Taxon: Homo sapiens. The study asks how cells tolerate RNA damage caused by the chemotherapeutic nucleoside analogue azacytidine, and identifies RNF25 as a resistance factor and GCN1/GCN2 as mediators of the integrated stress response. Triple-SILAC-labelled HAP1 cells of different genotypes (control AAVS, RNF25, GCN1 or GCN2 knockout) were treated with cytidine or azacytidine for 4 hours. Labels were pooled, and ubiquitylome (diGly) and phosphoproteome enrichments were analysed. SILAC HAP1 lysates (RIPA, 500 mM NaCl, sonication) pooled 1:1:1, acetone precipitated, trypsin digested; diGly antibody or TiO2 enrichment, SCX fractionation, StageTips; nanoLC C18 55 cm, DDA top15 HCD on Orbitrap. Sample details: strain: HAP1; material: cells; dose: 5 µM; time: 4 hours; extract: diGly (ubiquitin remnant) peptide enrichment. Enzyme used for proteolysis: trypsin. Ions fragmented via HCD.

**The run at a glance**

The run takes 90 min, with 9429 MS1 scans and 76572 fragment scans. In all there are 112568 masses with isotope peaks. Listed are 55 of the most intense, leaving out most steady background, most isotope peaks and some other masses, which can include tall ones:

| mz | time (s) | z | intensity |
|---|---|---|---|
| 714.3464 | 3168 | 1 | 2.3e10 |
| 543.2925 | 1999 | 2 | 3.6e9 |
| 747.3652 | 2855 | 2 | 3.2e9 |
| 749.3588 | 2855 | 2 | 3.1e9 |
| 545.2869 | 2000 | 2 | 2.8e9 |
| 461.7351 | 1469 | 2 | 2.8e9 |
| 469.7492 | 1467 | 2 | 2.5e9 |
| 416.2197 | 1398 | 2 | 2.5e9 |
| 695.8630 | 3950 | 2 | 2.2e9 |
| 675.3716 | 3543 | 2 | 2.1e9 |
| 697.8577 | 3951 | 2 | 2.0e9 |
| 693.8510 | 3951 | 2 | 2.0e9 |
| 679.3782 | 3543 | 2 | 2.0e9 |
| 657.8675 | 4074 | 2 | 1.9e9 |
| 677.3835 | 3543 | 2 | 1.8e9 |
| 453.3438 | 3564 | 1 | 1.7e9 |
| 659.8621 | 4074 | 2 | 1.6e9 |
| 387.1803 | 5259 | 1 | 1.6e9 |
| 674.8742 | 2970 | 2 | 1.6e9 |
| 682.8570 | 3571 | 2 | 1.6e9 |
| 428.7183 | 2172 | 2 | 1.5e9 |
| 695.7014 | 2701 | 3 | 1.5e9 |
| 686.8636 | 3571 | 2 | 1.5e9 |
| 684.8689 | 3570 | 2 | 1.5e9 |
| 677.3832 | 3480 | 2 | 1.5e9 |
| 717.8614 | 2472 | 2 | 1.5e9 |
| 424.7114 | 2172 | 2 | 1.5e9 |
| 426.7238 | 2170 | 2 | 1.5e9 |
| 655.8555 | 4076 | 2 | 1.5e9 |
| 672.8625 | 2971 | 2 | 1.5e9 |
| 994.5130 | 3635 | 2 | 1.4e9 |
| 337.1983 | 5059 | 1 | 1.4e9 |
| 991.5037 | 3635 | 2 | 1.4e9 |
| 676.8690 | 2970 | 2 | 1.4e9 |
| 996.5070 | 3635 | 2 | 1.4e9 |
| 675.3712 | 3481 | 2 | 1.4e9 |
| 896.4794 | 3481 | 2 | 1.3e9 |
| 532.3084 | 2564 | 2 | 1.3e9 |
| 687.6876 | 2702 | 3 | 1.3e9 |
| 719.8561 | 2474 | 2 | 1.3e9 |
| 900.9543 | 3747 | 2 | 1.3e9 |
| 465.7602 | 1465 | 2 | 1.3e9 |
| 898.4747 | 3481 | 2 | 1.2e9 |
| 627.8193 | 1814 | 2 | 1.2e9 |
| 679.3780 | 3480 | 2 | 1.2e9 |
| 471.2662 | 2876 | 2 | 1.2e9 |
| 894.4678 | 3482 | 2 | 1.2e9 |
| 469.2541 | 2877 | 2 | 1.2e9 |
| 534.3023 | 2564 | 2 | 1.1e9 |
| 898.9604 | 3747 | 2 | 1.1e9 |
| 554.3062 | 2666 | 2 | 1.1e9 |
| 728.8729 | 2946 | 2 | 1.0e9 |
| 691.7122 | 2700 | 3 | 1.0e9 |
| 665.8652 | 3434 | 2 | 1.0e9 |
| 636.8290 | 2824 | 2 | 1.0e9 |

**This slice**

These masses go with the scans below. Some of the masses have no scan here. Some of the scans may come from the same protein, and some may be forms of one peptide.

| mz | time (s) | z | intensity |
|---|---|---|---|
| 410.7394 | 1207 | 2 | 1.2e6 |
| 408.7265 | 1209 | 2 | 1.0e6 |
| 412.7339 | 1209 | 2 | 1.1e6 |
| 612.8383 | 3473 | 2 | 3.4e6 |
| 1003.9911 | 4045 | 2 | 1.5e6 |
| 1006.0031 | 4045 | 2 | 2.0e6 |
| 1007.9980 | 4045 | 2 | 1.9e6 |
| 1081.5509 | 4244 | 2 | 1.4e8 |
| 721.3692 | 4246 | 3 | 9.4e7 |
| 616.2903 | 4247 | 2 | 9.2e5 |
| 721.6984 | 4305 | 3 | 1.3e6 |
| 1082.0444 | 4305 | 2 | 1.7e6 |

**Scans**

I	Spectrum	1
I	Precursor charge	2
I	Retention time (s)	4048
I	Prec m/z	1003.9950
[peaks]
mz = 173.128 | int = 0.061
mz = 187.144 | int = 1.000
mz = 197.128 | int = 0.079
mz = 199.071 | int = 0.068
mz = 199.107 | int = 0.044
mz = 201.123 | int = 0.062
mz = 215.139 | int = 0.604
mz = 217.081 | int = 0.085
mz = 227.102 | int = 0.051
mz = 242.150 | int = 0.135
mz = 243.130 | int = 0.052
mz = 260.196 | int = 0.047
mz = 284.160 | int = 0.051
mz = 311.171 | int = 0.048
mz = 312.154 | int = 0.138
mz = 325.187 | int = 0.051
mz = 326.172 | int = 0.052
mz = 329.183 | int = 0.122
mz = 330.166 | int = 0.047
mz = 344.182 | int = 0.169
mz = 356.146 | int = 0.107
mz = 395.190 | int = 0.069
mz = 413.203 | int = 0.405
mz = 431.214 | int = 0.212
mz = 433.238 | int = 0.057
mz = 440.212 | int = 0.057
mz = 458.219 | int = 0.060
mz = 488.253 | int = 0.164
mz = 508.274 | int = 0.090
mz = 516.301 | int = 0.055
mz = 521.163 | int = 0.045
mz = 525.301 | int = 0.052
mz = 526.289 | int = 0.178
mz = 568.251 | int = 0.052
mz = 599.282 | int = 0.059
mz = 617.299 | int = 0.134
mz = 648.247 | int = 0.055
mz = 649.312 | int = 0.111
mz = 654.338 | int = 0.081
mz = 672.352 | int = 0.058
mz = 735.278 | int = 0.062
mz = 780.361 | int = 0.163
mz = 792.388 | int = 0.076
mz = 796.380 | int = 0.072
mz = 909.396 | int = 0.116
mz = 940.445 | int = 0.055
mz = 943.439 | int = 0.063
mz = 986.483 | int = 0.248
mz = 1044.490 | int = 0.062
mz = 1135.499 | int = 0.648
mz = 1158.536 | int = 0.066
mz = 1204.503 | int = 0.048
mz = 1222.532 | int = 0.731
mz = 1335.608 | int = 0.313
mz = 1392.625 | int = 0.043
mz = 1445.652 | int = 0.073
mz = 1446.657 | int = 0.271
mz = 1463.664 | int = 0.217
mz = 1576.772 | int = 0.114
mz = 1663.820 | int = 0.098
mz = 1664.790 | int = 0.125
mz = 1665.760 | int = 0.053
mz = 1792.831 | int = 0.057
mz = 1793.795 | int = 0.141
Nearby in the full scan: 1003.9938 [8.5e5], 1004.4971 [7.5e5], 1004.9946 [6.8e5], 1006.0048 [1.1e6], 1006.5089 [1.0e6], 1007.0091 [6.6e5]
Fragment ions: 260.196 is y2; 488.253 is y3; 617.299 is y4; 780.361 is y5; 909.396 is y6; 1135.499 is y8; 568.251 is y8++; 1222.532 is y9; 1335.608 is y10; 1463.664 is y11; 1576.772 is y12; 1663.820 is y13; 1792.831 is y14; 215.139 is b2; 344.182 is b3; 431.214 is b4; 672.352 is b6; 599.282 is y4-H2O; 1204.503 is y9-H2O; 1445.652 is y11-H2O; 1446.657 is y11-NH3; 197.128 is b2-H2O; 326.172 is b3-H2O; 413.203 is b4-H2O; 526.289 is b5-H2O; 654.338 is b6-H2O; 187.144 is a2; 173.128 is internal-SI-CO; 199.071 is internal-ES-H2O; 199.107 is internal-PE-CO; 201.123 is internal-SI; 217.081 is internal-ES; 227.102 is internal-PE; 242.150 is internal-IQ; 311.171 is internal-SIQ-H2O; 312.154 is internal-IES-H2O; 329.183 is internal-SIQ; 330.166 is internal-IES; 356.146 is internal-PEE; 648.247 is internal-PEEYE
Leading candidate: TIESIQLSPEEYEC[+125.0477]LK
P(correct): 0.90

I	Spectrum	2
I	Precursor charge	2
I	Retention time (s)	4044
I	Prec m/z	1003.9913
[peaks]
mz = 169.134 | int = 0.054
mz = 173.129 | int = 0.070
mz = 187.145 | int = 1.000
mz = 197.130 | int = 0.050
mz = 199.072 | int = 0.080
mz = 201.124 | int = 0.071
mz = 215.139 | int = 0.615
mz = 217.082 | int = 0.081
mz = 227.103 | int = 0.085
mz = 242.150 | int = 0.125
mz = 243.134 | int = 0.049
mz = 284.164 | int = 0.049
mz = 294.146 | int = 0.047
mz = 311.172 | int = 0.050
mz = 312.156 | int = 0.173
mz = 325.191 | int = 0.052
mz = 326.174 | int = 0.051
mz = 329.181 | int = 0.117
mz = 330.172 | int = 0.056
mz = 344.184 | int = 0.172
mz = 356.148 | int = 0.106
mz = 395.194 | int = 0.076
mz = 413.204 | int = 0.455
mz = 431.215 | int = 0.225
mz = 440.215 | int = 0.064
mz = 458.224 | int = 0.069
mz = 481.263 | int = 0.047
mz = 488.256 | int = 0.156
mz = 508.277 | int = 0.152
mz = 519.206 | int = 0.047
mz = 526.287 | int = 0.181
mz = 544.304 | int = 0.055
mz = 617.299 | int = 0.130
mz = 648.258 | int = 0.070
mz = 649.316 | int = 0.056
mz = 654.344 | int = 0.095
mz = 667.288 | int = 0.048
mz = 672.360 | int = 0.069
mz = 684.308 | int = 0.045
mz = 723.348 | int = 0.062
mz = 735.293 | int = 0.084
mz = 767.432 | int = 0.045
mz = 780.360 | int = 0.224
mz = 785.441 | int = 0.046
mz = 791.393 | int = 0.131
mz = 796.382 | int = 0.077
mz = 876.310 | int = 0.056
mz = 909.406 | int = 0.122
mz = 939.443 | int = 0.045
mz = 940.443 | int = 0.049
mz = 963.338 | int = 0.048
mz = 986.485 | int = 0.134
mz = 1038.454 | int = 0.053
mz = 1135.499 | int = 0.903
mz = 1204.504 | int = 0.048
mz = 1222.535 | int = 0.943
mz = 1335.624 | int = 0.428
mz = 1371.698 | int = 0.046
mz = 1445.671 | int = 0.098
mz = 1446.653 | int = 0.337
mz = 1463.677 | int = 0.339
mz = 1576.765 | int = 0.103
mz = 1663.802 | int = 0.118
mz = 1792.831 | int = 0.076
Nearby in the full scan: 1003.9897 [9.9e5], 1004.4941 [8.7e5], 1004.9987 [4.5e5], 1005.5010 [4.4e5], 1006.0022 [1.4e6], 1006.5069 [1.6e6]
Same precursor as scan 1 and at about the same time. Recurring here: that scan's y6, y8, y9, y10, y11, y12, y13 and y14.
Fragment ions: 488.256 is y3; 617.299 is y4; 780.360 is y5; 909.406 is y6; 1038.454 is y7; 1135.499 is y8; 1222.535 is y9; 1335.624 is y10; 1463.677 is y11; 1576.765 is y12; 1663.802 is y13; 1792.831 is y14; 215.139 is b2; 344.184 is b3; 431.215 is b4; 544.304 is b5; 672.360 is b6; 785.441 is b7; 1204.504 is y9-H2O; 1445.671 is y11-H2O; 1446.653 is y11-NH3; 723.348 is y11-H2O++; 197.130 is b2-H2O; 326.174 is b3-H2O; 413.204 is b4-H2O; 526.287 is b5-H2O; 654.344 is b6-H2O; 767.432 is b7-H2O; 187.145 is a2; 173.129 is internal-SI-CO; 199.072 is internal-ES-H2O; 201.124 is internal-SI; 217.082 is internal-ES; 227.103 is internal-PE; 242.150 is internal-IQ; 243.134 is internal-IE; 311.172 is internal-SIQ-H2O; 329.181 is internal-SIQ; 356.148 is internal-PEE; 458.224 is internal-ESIQ; 648.258 is internal-PEEYE; 876.310 is internal-PEEYEC[+125.0477]
Leading candidate: TIESIQLSPEEYEC[+125.0477]LK
P(correct): 0.90

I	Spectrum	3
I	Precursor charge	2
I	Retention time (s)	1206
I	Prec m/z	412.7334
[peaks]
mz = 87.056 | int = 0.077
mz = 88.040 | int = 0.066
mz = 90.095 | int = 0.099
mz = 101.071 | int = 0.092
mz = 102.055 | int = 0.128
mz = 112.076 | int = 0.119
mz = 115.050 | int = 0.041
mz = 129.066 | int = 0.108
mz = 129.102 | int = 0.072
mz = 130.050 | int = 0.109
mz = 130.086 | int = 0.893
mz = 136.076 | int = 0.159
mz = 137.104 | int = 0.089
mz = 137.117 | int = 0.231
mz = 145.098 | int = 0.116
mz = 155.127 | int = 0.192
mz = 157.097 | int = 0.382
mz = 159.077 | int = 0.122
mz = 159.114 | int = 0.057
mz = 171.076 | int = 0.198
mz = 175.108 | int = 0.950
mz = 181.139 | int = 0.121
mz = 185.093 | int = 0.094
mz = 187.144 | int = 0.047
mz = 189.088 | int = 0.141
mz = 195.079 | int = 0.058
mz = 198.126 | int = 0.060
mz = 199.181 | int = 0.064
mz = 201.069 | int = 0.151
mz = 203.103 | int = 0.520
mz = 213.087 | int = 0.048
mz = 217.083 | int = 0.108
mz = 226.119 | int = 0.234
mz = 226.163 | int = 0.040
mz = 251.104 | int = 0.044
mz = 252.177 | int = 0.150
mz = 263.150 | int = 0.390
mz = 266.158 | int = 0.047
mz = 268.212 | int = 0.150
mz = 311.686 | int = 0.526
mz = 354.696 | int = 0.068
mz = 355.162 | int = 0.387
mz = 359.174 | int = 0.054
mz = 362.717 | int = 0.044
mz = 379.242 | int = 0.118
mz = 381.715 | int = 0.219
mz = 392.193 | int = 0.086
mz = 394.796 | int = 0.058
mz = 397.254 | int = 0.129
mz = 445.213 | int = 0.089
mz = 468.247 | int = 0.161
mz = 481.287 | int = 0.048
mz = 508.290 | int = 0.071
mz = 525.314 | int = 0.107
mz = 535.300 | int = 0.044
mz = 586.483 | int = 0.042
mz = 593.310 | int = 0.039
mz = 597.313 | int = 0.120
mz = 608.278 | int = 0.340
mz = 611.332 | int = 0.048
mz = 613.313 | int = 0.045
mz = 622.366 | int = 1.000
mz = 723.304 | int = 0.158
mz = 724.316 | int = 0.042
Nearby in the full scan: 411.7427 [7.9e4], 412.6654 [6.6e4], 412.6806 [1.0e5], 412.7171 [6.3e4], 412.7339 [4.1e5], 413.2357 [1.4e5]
Fragment ions: 155.127 is y1; 268.212 is y2; 397.254 is y3; 525.314 is y4; 622.366 is y5; 311.686 is y5++; 203.103 is b2; 137.117 is y1-H2O; 379.242 is y3-H2O; 508.290 is y4-NH3; 185.093 is b2-H2O; 175.108 is a2; 355.162 is internal-PQE; 468.247 is internal-PQEL; 101.071 is immonium Q; 102.055 is immonium E
Leading candidate: TTPQELK(+8.01)
P(correct): 0.80
Other candidates: TTPQEIK(+8.01) 0.20

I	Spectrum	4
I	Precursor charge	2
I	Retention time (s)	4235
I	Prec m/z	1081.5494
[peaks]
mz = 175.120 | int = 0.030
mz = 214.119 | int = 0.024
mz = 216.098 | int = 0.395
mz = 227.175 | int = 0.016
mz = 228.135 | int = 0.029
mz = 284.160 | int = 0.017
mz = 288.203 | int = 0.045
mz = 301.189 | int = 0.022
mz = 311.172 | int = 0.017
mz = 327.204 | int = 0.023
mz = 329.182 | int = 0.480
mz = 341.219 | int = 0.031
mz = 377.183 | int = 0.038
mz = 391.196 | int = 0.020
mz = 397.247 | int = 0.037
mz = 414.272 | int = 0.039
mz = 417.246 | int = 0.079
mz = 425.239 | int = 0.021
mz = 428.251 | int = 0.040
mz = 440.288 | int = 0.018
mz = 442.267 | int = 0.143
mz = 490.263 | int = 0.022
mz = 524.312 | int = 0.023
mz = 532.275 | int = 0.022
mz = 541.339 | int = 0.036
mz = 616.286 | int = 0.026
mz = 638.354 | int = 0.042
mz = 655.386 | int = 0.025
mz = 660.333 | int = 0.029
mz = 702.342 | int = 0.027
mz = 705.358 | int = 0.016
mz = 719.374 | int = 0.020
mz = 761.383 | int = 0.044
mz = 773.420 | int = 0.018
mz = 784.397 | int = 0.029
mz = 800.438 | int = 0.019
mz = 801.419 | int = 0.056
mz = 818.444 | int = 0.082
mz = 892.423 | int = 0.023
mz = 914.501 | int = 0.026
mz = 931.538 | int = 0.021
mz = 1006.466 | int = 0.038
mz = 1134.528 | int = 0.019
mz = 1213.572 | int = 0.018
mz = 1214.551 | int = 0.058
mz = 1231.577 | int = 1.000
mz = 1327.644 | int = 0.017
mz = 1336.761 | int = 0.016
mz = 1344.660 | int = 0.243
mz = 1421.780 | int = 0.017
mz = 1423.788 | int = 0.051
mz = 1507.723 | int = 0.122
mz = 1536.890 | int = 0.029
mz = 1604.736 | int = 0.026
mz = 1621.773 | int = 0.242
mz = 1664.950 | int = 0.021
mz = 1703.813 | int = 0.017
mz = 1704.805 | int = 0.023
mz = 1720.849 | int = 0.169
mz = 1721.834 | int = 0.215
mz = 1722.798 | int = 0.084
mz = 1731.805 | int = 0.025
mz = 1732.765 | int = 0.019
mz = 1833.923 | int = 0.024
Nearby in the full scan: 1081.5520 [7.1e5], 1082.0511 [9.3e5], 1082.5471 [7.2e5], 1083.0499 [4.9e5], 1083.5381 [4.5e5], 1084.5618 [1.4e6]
Fragment ions: 175.120 is y1; 288.203 is y2; 417.246 is y3; 532.275 is y4; 660.333 is y5; 761.383 is y6; 892.423 is y7; 1006.466 is y8; 1134.528 is y9; 1231.577 is y10; 616.286 is y10++; 1344.660 is y11; 1507.723 is y12; 1621.773 is y13; 1720.849 is y14; 1833.923 is y15; 216.098 is b2; 329.182 is b3; 442.267 is b4; 541.339 is b5; 655.386 is b6; 818.444 is b7; 931.538 is b8; 1213.572 is y10-H2O; 1214.551 is y10-NH3; 1327.644 is y11-NH3; 1604.736 is y13-NH3; 1703.813 is y14-NH3; 311.172 is b3-H2O; 425.239 is b4-NH3; 524.312 is b5-NH3; 638.354 is b6-NH3; 800.438 is b7-H2O; 801.419 is b7-NH3; 914.501 is b8-NH3; 301.189 is a3; 414.272 is a4; 214.119 is internal-VN; 227.175 is internal-LI; 228.135 is internal-NL; 327.204 is internal-IVN; 341.219 is internal-NLI; 377.183 is internal-VNY; 391.196 is internal-NYL; 440.288 is internal-NLIV; 1704.805 is y14-NH3 isotope
Leading candidate: TNLIVNYLPQNMTQDELR
P(correct): 0.99

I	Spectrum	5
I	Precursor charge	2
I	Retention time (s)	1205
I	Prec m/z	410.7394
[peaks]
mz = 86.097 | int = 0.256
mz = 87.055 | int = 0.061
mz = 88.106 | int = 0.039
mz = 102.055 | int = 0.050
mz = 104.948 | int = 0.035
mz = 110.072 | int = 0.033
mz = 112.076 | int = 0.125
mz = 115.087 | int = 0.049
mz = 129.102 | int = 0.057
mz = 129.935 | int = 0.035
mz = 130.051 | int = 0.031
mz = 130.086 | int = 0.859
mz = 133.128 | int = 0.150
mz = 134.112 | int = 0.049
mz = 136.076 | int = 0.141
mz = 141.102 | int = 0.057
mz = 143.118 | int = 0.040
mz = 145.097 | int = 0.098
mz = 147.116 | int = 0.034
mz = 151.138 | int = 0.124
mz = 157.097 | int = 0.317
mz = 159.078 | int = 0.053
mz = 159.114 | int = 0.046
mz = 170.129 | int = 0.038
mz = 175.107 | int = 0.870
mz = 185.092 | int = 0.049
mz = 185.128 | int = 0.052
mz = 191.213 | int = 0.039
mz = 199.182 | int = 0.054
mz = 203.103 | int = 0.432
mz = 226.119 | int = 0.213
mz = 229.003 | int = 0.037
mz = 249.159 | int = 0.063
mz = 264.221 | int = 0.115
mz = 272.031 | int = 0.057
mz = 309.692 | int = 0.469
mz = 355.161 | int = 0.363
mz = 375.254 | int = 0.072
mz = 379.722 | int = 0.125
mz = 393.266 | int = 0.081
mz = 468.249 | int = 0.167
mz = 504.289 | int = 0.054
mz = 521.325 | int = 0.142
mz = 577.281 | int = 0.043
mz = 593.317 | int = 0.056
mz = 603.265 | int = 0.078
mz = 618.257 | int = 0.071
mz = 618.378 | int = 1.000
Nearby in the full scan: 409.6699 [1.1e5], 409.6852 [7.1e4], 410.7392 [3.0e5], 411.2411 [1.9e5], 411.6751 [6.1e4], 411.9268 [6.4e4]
Fragment ions: 151.138 is y1; 264.221 is y2; 393.266 is y3; 521.325 is y4; 618.378 is y5; 309.692 is y5++; 203.103 is b2; 133.128 is y1-H2O; 134.112 is y1-NH3; 375.254 is y3-H2O; 185.092 is b2-H2O; 175.107 is a2; 226.119 is internal-PQ; 355.161 is internal-PQE; 468.249 is internal-PQEL; 86.097 is immonium L/I; 102.055 is immonium E
Leading candidate: TTPQELK(+4.03)
P(correct): 0.80
Other candidates: TTPQEIK(+4.03) 0.20

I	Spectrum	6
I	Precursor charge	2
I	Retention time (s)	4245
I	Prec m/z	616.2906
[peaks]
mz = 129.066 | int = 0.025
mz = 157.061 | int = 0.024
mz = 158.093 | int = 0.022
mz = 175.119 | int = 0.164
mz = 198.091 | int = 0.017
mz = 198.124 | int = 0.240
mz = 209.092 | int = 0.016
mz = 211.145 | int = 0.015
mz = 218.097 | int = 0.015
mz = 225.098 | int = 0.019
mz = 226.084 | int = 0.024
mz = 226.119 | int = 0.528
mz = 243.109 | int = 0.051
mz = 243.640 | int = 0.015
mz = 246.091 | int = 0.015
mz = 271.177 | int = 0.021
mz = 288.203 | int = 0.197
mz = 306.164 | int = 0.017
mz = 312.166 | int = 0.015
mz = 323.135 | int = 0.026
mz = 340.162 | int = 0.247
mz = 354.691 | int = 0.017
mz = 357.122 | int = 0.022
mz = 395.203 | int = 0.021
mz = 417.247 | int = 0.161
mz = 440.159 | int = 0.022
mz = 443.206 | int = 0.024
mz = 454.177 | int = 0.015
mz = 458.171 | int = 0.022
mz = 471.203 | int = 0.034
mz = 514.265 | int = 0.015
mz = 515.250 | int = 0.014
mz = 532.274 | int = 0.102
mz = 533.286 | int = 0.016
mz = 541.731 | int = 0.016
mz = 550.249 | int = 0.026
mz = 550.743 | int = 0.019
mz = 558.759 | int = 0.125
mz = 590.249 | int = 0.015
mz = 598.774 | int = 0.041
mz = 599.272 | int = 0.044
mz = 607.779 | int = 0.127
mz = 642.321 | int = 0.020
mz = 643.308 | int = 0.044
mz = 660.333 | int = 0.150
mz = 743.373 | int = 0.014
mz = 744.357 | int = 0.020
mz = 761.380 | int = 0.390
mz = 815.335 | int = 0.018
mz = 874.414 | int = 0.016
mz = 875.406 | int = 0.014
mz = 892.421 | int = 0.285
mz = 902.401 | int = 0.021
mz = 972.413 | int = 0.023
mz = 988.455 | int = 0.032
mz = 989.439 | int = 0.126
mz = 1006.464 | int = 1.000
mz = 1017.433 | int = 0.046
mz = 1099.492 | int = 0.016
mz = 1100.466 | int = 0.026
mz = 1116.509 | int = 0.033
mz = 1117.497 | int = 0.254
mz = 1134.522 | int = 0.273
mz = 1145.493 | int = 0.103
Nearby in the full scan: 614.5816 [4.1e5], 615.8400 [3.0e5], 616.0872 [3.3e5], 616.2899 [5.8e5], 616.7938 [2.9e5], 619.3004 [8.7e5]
Relative to scan 4, this peptide measures about 930.52 Da lighter. Recurring here: that scan's y2, y3, y4, y5, y6, y7, y8 and y9.
Fragment ions: 175.119 is y1; 288.203 is y2; 417.247 is y3; 532.274 is y4; 660.333 is y5; 761.380 is y6; 892.421 is y7; 1006.464 is y8; 1134.522 is y9; 226.119 is b2; 340.162 is b3; 471.203 is b4; 815.335 is b7; 158.093 is y1-NH3; 271.177 is y2-NH3; 514.265 is y4-H2O; 515.250 is y4-NH3; 642.321 is y5-H2O; 643.308 is y5-NH3; 743.373 is y6-H2O; 744.357 is y6-NH3; 874.414 is y7-H2O; 988.455 is y8-H2O; 989.439 is y8-NH3; 1116.509 is y9-H2O; 1117.497 is y9-NH3; 558.759 is y9-H2O++; 209.092 is b2-NH3; 323.135 is b3-NH3; 454.177 is b4-NH3; 198.124 is a2; 312.166 is a3; 443.206 is a4; 607.779 is prec-NH3++; 218.097 is internal-NM-CO; 243.109 is internal-QN; 246.091 is internal-NM
Leading candidate: PQNMTQDELR
P(correct): 0.99

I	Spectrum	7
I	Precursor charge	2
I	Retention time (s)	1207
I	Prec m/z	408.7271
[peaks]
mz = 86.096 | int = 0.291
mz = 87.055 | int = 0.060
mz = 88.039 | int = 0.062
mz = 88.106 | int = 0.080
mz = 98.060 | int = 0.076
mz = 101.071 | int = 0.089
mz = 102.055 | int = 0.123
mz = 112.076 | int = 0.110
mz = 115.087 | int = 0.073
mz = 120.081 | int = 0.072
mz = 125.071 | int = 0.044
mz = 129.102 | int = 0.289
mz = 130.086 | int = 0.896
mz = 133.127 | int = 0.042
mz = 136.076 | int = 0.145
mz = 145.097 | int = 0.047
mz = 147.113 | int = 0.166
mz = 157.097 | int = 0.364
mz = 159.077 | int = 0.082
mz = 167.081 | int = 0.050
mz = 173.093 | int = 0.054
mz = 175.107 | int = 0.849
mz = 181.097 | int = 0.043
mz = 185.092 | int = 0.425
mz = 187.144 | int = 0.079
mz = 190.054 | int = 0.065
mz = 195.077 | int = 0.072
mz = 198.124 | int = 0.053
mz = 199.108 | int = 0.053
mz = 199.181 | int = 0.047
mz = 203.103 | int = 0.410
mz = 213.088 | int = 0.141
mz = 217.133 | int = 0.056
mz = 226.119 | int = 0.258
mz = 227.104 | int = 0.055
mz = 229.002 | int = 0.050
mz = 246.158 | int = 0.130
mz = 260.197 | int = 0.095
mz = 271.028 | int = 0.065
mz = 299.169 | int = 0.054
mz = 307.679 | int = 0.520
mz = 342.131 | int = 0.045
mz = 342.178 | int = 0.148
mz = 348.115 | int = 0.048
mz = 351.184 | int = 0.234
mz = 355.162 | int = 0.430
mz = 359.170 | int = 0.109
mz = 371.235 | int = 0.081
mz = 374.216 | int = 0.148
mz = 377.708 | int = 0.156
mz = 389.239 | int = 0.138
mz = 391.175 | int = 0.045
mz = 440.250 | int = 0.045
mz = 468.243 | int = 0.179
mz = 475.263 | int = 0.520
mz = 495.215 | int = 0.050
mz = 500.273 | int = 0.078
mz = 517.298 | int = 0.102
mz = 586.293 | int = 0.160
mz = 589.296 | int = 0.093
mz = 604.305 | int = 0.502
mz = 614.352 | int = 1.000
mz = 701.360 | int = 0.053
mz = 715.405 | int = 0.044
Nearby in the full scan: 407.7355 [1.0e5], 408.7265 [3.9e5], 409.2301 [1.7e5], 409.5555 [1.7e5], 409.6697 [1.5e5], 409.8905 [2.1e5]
Fragment ions: 147.113 is y1; 260.197 is y2; 389.239 is y3; 517.298 is y4; 614.352 is y5; 307.679 is y5++; 715.405 is y6; 203.103 is b2; 129.102 is y1-H2O; 130.086 is y1-NH3; 500.273 is y4-NH3; 299.169 is y5-NH3++; 185.092 is b2-H2O; 175.107 is a2; 181.097 is internal-TP-H2O; 198.124 is internal-PQ-CO; 199.108 is internal-TP; 226.119 is internal-PQ; 355.162 is internal-PQE; 468.243 is internal-PQEL; 86.096 is immonium L/I; 101.071 is immonium Q; 102.055 is immonium E
Leading candidate: TTPQELK
P(correct): 0.75
Other candidates: TTPQEIK 0.20

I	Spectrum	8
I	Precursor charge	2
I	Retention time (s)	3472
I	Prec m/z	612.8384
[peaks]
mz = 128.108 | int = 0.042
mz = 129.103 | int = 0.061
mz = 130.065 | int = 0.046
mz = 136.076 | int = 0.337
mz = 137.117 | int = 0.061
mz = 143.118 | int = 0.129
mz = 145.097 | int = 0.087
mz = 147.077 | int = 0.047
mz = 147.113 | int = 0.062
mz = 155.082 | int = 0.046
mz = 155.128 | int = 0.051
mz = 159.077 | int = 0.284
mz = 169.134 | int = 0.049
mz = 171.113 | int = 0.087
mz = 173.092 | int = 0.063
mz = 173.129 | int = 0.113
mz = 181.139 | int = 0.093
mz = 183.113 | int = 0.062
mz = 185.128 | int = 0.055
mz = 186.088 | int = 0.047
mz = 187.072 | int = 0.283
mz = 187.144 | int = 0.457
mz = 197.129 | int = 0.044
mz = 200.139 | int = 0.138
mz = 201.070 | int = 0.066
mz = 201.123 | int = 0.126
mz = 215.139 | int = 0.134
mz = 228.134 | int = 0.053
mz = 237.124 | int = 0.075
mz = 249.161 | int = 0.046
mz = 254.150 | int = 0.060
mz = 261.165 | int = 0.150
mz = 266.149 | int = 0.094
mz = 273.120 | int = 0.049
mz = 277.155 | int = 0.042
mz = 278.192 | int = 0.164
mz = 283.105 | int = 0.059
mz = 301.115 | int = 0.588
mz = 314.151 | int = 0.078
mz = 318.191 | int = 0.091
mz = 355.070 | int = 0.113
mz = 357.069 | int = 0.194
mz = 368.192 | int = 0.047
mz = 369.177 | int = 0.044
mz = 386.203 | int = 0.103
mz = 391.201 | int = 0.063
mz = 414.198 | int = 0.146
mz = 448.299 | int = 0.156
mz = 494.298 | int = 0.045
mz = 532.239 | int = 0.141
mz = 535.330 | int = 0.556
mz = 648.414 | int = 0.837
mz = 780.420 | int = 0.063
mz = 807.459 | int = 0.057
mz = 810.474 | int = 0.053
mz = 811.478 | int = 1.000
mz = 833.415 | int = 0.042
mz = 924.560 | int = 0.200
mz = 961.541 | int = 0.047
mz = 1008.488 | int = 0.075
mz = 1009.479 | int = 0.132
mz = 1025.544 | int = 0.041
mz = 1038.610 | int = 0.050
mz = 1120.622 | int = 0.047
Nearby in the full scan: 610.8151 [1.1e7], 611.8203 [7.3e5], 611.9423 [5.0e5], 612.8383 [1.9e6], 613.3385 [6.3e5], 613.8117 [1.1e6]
Fragment ions: 181.139 is y1; 278.192 is y2; 448.299 is y4; 535.330 is y5; 648.414 is y6; 811.478 is y7; 924.560 is y8; 1038.610 is y9; 187.072 is b2; 301.115 is b3; 414.198 is b4; 261.165 is y2-NH3; 283.105 is b3-H2O; 159.077 is a2; 273.120 is a3; 386.203 is a4; 143.118 is internal-GL-CO; 171.113 is internal-GL; 173.129 is internal-IS-CO; 183.113 is internal-IS-H2O; 186.088 is internal-AN; 200.139 is internal-NL-CO; 201.123 is internal-IS; 228.134 is internal-NL; 249.161 is internal-LY-CO; 277.155 is internal-LY; 391.201 is internal-NLY; 136.076 is immonium Y
Leading candidate: DANLYISGLPR(+6.02)
P(correct): 0.99

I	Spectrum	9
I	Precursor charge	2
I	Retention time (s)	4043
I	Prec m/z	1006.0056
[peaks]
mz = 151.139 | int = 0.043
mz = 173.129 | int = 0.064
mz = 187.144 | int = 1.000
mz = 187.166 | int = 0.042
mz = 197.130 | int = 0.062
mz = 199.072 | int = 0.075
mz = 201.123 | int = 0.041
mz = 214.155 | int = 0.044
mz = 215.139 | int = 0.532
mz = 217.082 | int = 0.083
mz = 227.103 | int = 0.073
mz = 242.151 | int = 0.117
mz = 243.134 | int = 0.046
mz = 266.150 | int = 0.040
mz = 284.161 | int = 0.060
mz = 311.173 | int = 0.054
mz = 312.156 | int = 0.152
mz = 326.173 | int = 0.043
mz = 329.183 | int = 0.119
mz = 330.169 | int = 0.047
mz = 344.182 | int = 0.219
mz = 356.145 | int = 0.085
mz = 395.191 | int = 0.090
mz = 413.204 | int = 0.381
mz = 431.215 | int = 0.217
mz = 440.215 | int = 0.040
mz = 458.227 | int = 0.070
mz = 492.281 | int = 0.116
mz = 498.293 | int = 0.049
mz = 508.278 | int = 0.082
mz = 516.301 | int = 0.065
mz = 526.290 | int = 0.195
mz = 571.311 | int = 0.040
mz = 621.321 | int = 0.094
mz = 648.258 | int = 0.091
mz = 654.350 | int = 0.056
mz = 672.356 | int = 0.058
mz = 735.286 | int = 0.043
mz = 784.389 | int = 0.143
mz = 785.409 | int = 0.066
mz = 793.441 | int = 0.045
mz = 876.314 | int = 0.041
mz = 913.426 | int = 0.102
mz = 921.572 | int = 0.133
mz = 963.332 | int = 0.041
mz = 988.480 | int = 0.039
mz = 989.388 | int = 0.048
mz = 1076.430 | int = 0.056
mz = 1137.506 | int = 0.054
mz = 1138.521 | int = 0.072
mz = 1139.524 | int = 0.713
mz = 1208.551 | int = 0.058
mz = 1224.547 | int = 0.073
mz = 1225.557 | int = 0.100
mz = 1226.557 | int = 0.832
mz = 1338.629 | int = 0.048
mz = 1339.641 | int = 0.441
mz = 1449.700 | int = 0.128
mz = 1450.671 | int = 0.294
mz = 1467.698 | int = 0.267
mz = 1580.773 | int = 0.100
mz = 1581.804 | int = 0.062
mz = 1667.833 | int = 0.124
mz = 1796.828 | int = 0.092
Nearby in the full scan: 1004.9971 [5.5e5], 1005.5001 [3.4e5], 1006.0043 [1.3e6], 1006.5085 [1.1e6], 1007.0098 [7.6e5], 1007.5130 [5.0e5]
Compared with scan 1, this peptide measures about 4.02 Da heavier. Shared peaks include scan 1's b2, b3, b4 and b6. Moved by the same mass: that scan's y3 to 492.281, y4 to 621.321, y5 to 784.389, y6 to 913.426, y8 to 1139.524.
Fragment ions: 151.139 is y1; 492.281 is y3; 621.321 is y4; 784.389 is y5; 913.426 is y6; 1139.524 is y8; 1226.557 is y9; 1339.641 is y10; 1467.698 is y11; 1580.773 is y12; 1667.833 is y13; 215.139 is b2; 344.182 is b3; 431.215 is b4; 672.356 is b6; 1208.551 is y9-H2O; 1449.700 is y11-H2O; 1450.671 is y11-NH3; 197.130 is b2-H2O; 326.173 is b3-H2O; 413.204 is b4-H2O; 526.290 is b5-H2O; 654.350 is b6-H2O; 187.144 is a2; 173.129 is internal-SI-CO; 199.072 is internal-ES-H2O; 201.123 is internal-SI; 214.155 is internal-IQ-CO; 217.082 is internal-ES; 227.103 is internal-PE; 242.151 is internal-IQ; 243.134 is internal-IE; 311.173 is internal-SIQ-H2O; 312.156 is internal-IES-H2O; 329.183 is internal-SIQ; 330.169 is internal-IES; 356.145 is internal-PEE; 458.227 is internal-ESIQ; 876.314 is internal-PEEYEC[+125.0477]
Leading candidate: TIESIQLSPEEYEC[+125.0477]LK[+4.0251]
P(correct): 0.90

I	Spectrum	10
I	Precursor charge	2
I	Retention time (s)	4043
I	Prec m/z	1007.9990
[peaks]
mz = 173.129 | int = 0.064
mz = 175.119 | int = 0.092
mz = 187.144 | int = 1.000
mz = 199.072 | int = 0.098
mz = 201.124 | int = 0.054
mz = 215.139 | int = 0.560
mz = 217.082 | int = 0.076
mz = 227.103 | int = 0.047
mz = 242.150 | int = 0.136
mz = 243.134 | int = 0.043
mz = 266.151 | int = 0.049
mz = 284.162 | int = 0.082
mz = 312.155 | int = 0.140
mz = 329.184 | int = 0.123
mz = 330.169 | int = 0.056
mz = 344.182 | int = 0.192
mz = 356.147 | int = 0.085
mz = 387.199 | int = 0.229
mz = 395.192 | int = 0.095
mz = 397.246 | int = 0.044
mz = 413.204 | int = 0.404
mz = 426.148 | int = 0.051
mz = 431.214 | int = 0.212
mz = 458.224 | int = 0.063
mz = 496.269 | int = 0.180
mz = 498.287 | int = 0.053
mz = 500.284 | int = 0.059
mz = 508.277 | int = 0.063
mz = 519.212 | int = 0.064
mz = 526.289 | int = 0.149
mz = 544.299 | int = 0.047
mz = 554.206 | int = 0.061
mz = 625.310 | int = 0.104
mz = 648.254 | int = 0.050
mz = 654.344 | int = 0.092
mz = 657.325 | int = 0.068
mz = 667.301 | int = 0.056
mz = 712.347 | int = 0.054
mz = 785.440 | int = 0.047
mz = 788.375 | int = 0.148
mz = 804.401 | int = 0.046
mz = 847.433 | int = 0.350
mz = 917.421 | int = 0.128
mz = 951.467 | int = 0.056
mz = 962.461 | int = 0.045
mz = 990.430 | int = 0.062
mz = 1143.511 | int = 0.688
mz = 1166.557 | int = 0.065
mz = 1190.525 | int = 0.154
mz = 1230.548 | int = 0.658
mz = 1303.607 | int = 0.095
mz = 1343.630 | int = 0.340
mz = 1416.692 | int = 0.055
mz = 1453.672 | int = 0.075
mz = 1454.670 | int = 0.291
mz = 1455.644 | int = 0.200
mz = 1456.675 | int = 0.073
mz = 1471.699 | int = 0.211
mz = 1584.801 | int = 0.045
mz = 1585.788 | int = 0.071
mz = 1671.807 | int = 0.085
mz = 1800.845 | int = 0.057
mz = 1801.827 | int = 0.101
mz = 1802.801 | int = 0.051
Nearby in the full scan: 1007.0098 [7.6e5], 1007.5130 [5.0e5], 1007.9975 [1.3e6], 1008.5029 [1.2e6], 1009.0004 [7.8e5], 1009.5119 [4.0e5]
Relative to scan 1, this peptide measures about 8.01 Da heavier. The peaks in common include that scan's b2, b3 and b4. Shifted by that mass: scan 1's y3 to 496.269, y4 to 625.310, y5 to 788.375, y6 to 917.421, y8 to 1143.511.
Fragment ions: 496.269 is y3; 625.310 is y4; 788.375 is y5; 917.421 is y6; 1143.511 is y8; 1230.548 is y9; 1343.630 is y10; 1471.699 is y11; 1671.807 is y13; 1800.845 is y14; 215.139 is b2; 344.182 is b3; 431.214 is b4; 544.299 is b5; 785.440 is b7; 1453.672 is y11-H2O; 1454.670 is y11-NH3; 413.204 is b4-H2O; 526.289 is b5-H2O; 654.344 is b6-H2O; 187.144 is a2; 173.129 is internal-SI-CO; 199.072 is internal-ES-H2O; 201.124 is internal-SI; 217.082 is internal-ES; 227.103 is internal-PE; 242.150 is internal-IQ; 243.134 is internal-IE; 312.155 is internal-IES-H2O; 329.184 is internal-SIQ; 330.169 is internal-IES; 356.147 is internal-PEE; 458.224 is internal-ESIQ; 519.212 is internal-PEEY; 648.254 is internal-PEEYE
Leading candidate: TIESIQLSPEEYEC[+125.0477]LK[+8.0142]
P(correct): 0.90

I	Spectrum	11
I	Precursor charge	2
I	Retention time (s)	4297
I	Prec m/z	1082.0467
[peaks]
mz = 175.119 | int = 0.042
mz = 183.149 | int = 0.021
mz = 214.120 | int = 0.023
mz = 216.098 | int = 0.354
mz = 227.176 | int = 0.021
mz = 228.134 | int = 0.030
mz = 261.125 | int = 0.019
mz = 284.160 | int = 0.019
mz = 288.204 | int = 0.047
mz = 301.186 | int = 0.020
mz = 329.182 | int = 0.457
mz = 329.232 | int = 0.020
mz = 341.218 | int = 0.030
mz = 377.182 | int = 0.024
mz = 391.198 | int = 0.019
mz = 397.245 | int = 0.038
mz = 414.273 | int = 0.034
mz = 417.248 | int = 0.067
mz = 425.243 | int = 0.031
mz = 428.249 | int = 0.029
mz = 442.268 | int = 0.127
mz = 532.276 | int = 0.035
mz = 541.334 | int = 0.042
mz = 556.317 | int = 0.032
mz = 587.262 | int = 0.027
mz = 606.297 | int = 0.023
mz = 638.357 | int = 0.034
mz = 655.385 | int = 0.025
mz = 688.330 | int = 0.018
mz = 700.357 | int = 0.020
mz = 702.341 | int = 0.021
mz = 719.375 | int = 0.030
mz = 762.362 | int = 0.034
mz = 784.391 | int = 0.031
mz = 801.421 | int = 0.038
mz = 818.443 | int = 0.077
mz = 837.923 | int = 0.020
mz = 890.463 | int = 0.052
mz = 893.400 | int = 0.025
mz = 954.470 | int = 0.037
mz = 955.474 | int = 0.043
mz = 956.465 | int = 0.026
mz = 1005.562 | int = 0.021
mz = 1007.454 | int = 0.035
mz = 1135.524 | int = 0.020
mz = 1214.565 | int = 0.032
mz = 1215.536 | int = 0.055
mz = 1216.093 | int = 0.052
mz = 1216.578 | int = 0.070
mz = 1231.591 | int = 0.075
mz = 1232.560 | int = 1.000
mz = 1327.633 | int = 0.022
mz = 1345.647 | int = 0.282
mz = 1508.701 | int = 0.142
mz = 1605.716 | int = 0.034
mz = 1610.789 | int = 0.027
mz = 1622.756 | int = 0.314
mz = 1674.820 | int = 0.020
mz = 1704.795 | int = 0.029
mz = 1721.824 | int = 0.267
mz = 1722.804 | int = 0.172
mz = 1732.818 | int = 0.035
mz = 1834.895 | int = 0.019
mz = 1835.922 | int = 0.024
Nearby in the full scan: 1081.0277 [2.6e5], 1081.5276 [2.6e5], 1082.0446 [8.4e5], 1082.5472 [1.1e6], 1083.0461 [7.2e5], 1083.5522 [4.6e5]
Compared with scan 4, the neutral mass is about 0.99 Da heavier. Shared peaks include that scan's b4, b5, b6, b7, y1, y2, y3 and y4. Moved by the same mass: that scan's y6 to 762.362, y7 to 893.400, y8 to 1007.454, y9 to 1135.524, y10 to 1232.560.
Fragment ions: 175.119 is y1; 288.204 is y2; 417.248 is y3; 532.276 is y4; 762.362 is y6; 893.400 is y7; 1007.454 is y8; 1135.524 is y9; 1232.560 is y10; 1345.647 is y11; 1508.701 is y12; 1622.756 is y13; 1721.824 is y14; 1834.895 is y15; 216.098 is b2; 329.182 is b3; 442.268 is b4; 541.334 is b5; 655.385 is b6; 818.443 is b7; 1214.565 is y10-H2O; 1215.536 is y10-NH3; 1327.633 is y11-H2O; 1605.716 is y13-NH3; 1704.795 is y14-NH3; 425.243 is b4-NH3; 638.357 is b6-NH3; 801.421 is b7-NH3; 301.186 is a3; 414.273 is a4; 214.120 is internal-VN; 227.176 is internal-LI; 228.134 is internal-NL; 341.218 is internal-NLI; 377.182 is internal-VNY; 391.198 is internal-NYL
Leading candidate: TNLIVNYLPQNMTQ(+0.98)DELR
P(correct): 0.95

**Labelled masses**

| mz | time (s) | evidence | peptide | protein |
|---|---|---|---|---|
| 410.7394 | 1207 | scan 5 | TTPQELK(+4.03) (I or L uncertain) | PRORP (or a close relative) |
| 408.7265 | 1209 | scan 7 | TTPQELK (I or L uncertain) | PRORP (or a close relative) |
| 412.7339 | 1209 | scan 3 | TTPQELK(+8.01) (I or L uncertain) | PRORP (or a close relative) |
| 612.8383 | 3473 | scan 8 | DANLYISGLPR(+6.02) | ELAVL1 |
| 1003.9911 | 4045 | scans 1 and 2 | TIESIQLSPEEYEC[+125.0477]LK | PRORP |
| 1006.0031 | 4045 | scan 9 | TIESIQLSPEEYEC[+125.0477]LK[+4.0251] | PRORP |
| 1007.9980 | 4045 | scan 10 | TIESIQLSPEEYEC[+125.0477]LK[+8.0142] | PRORP |
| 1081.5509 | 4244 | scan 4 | TNLIVNYLPQNMTQDELR | ELAVL1 |
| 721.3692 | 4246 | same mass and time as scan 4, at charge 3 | TNLIVNYLPQNMTQDELR | ELAVL1 |
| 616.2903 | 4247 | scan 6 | PQNMTQDELR | ELAVL1 |
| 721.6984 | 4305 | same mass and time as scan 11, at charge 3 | TNLIVNYLPQNMTQ(+0.98)DELR | ELAVL1 |
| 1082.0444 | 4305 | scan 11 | TNLIVNYLPQNMTQ(+0.98)DELR | ELAVL1 |

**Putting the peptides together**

- Scans 1, 2, 3, 5, 7, 9 and 10: 2 peptides of Mitochondrial ribonuclease P catalytic subunit (PRORP, O15091). These scans cover residues 354-369 and 386-392 of its 583 residues. 1 of the peptides could also come from a close relative.
- Scans 4, 6, 8 and 11: 3 peptides of ELAV-like protein 1 (ELAVL1, Q15717). These scans cover residues 20-37 and 105-115 of its 326 residues.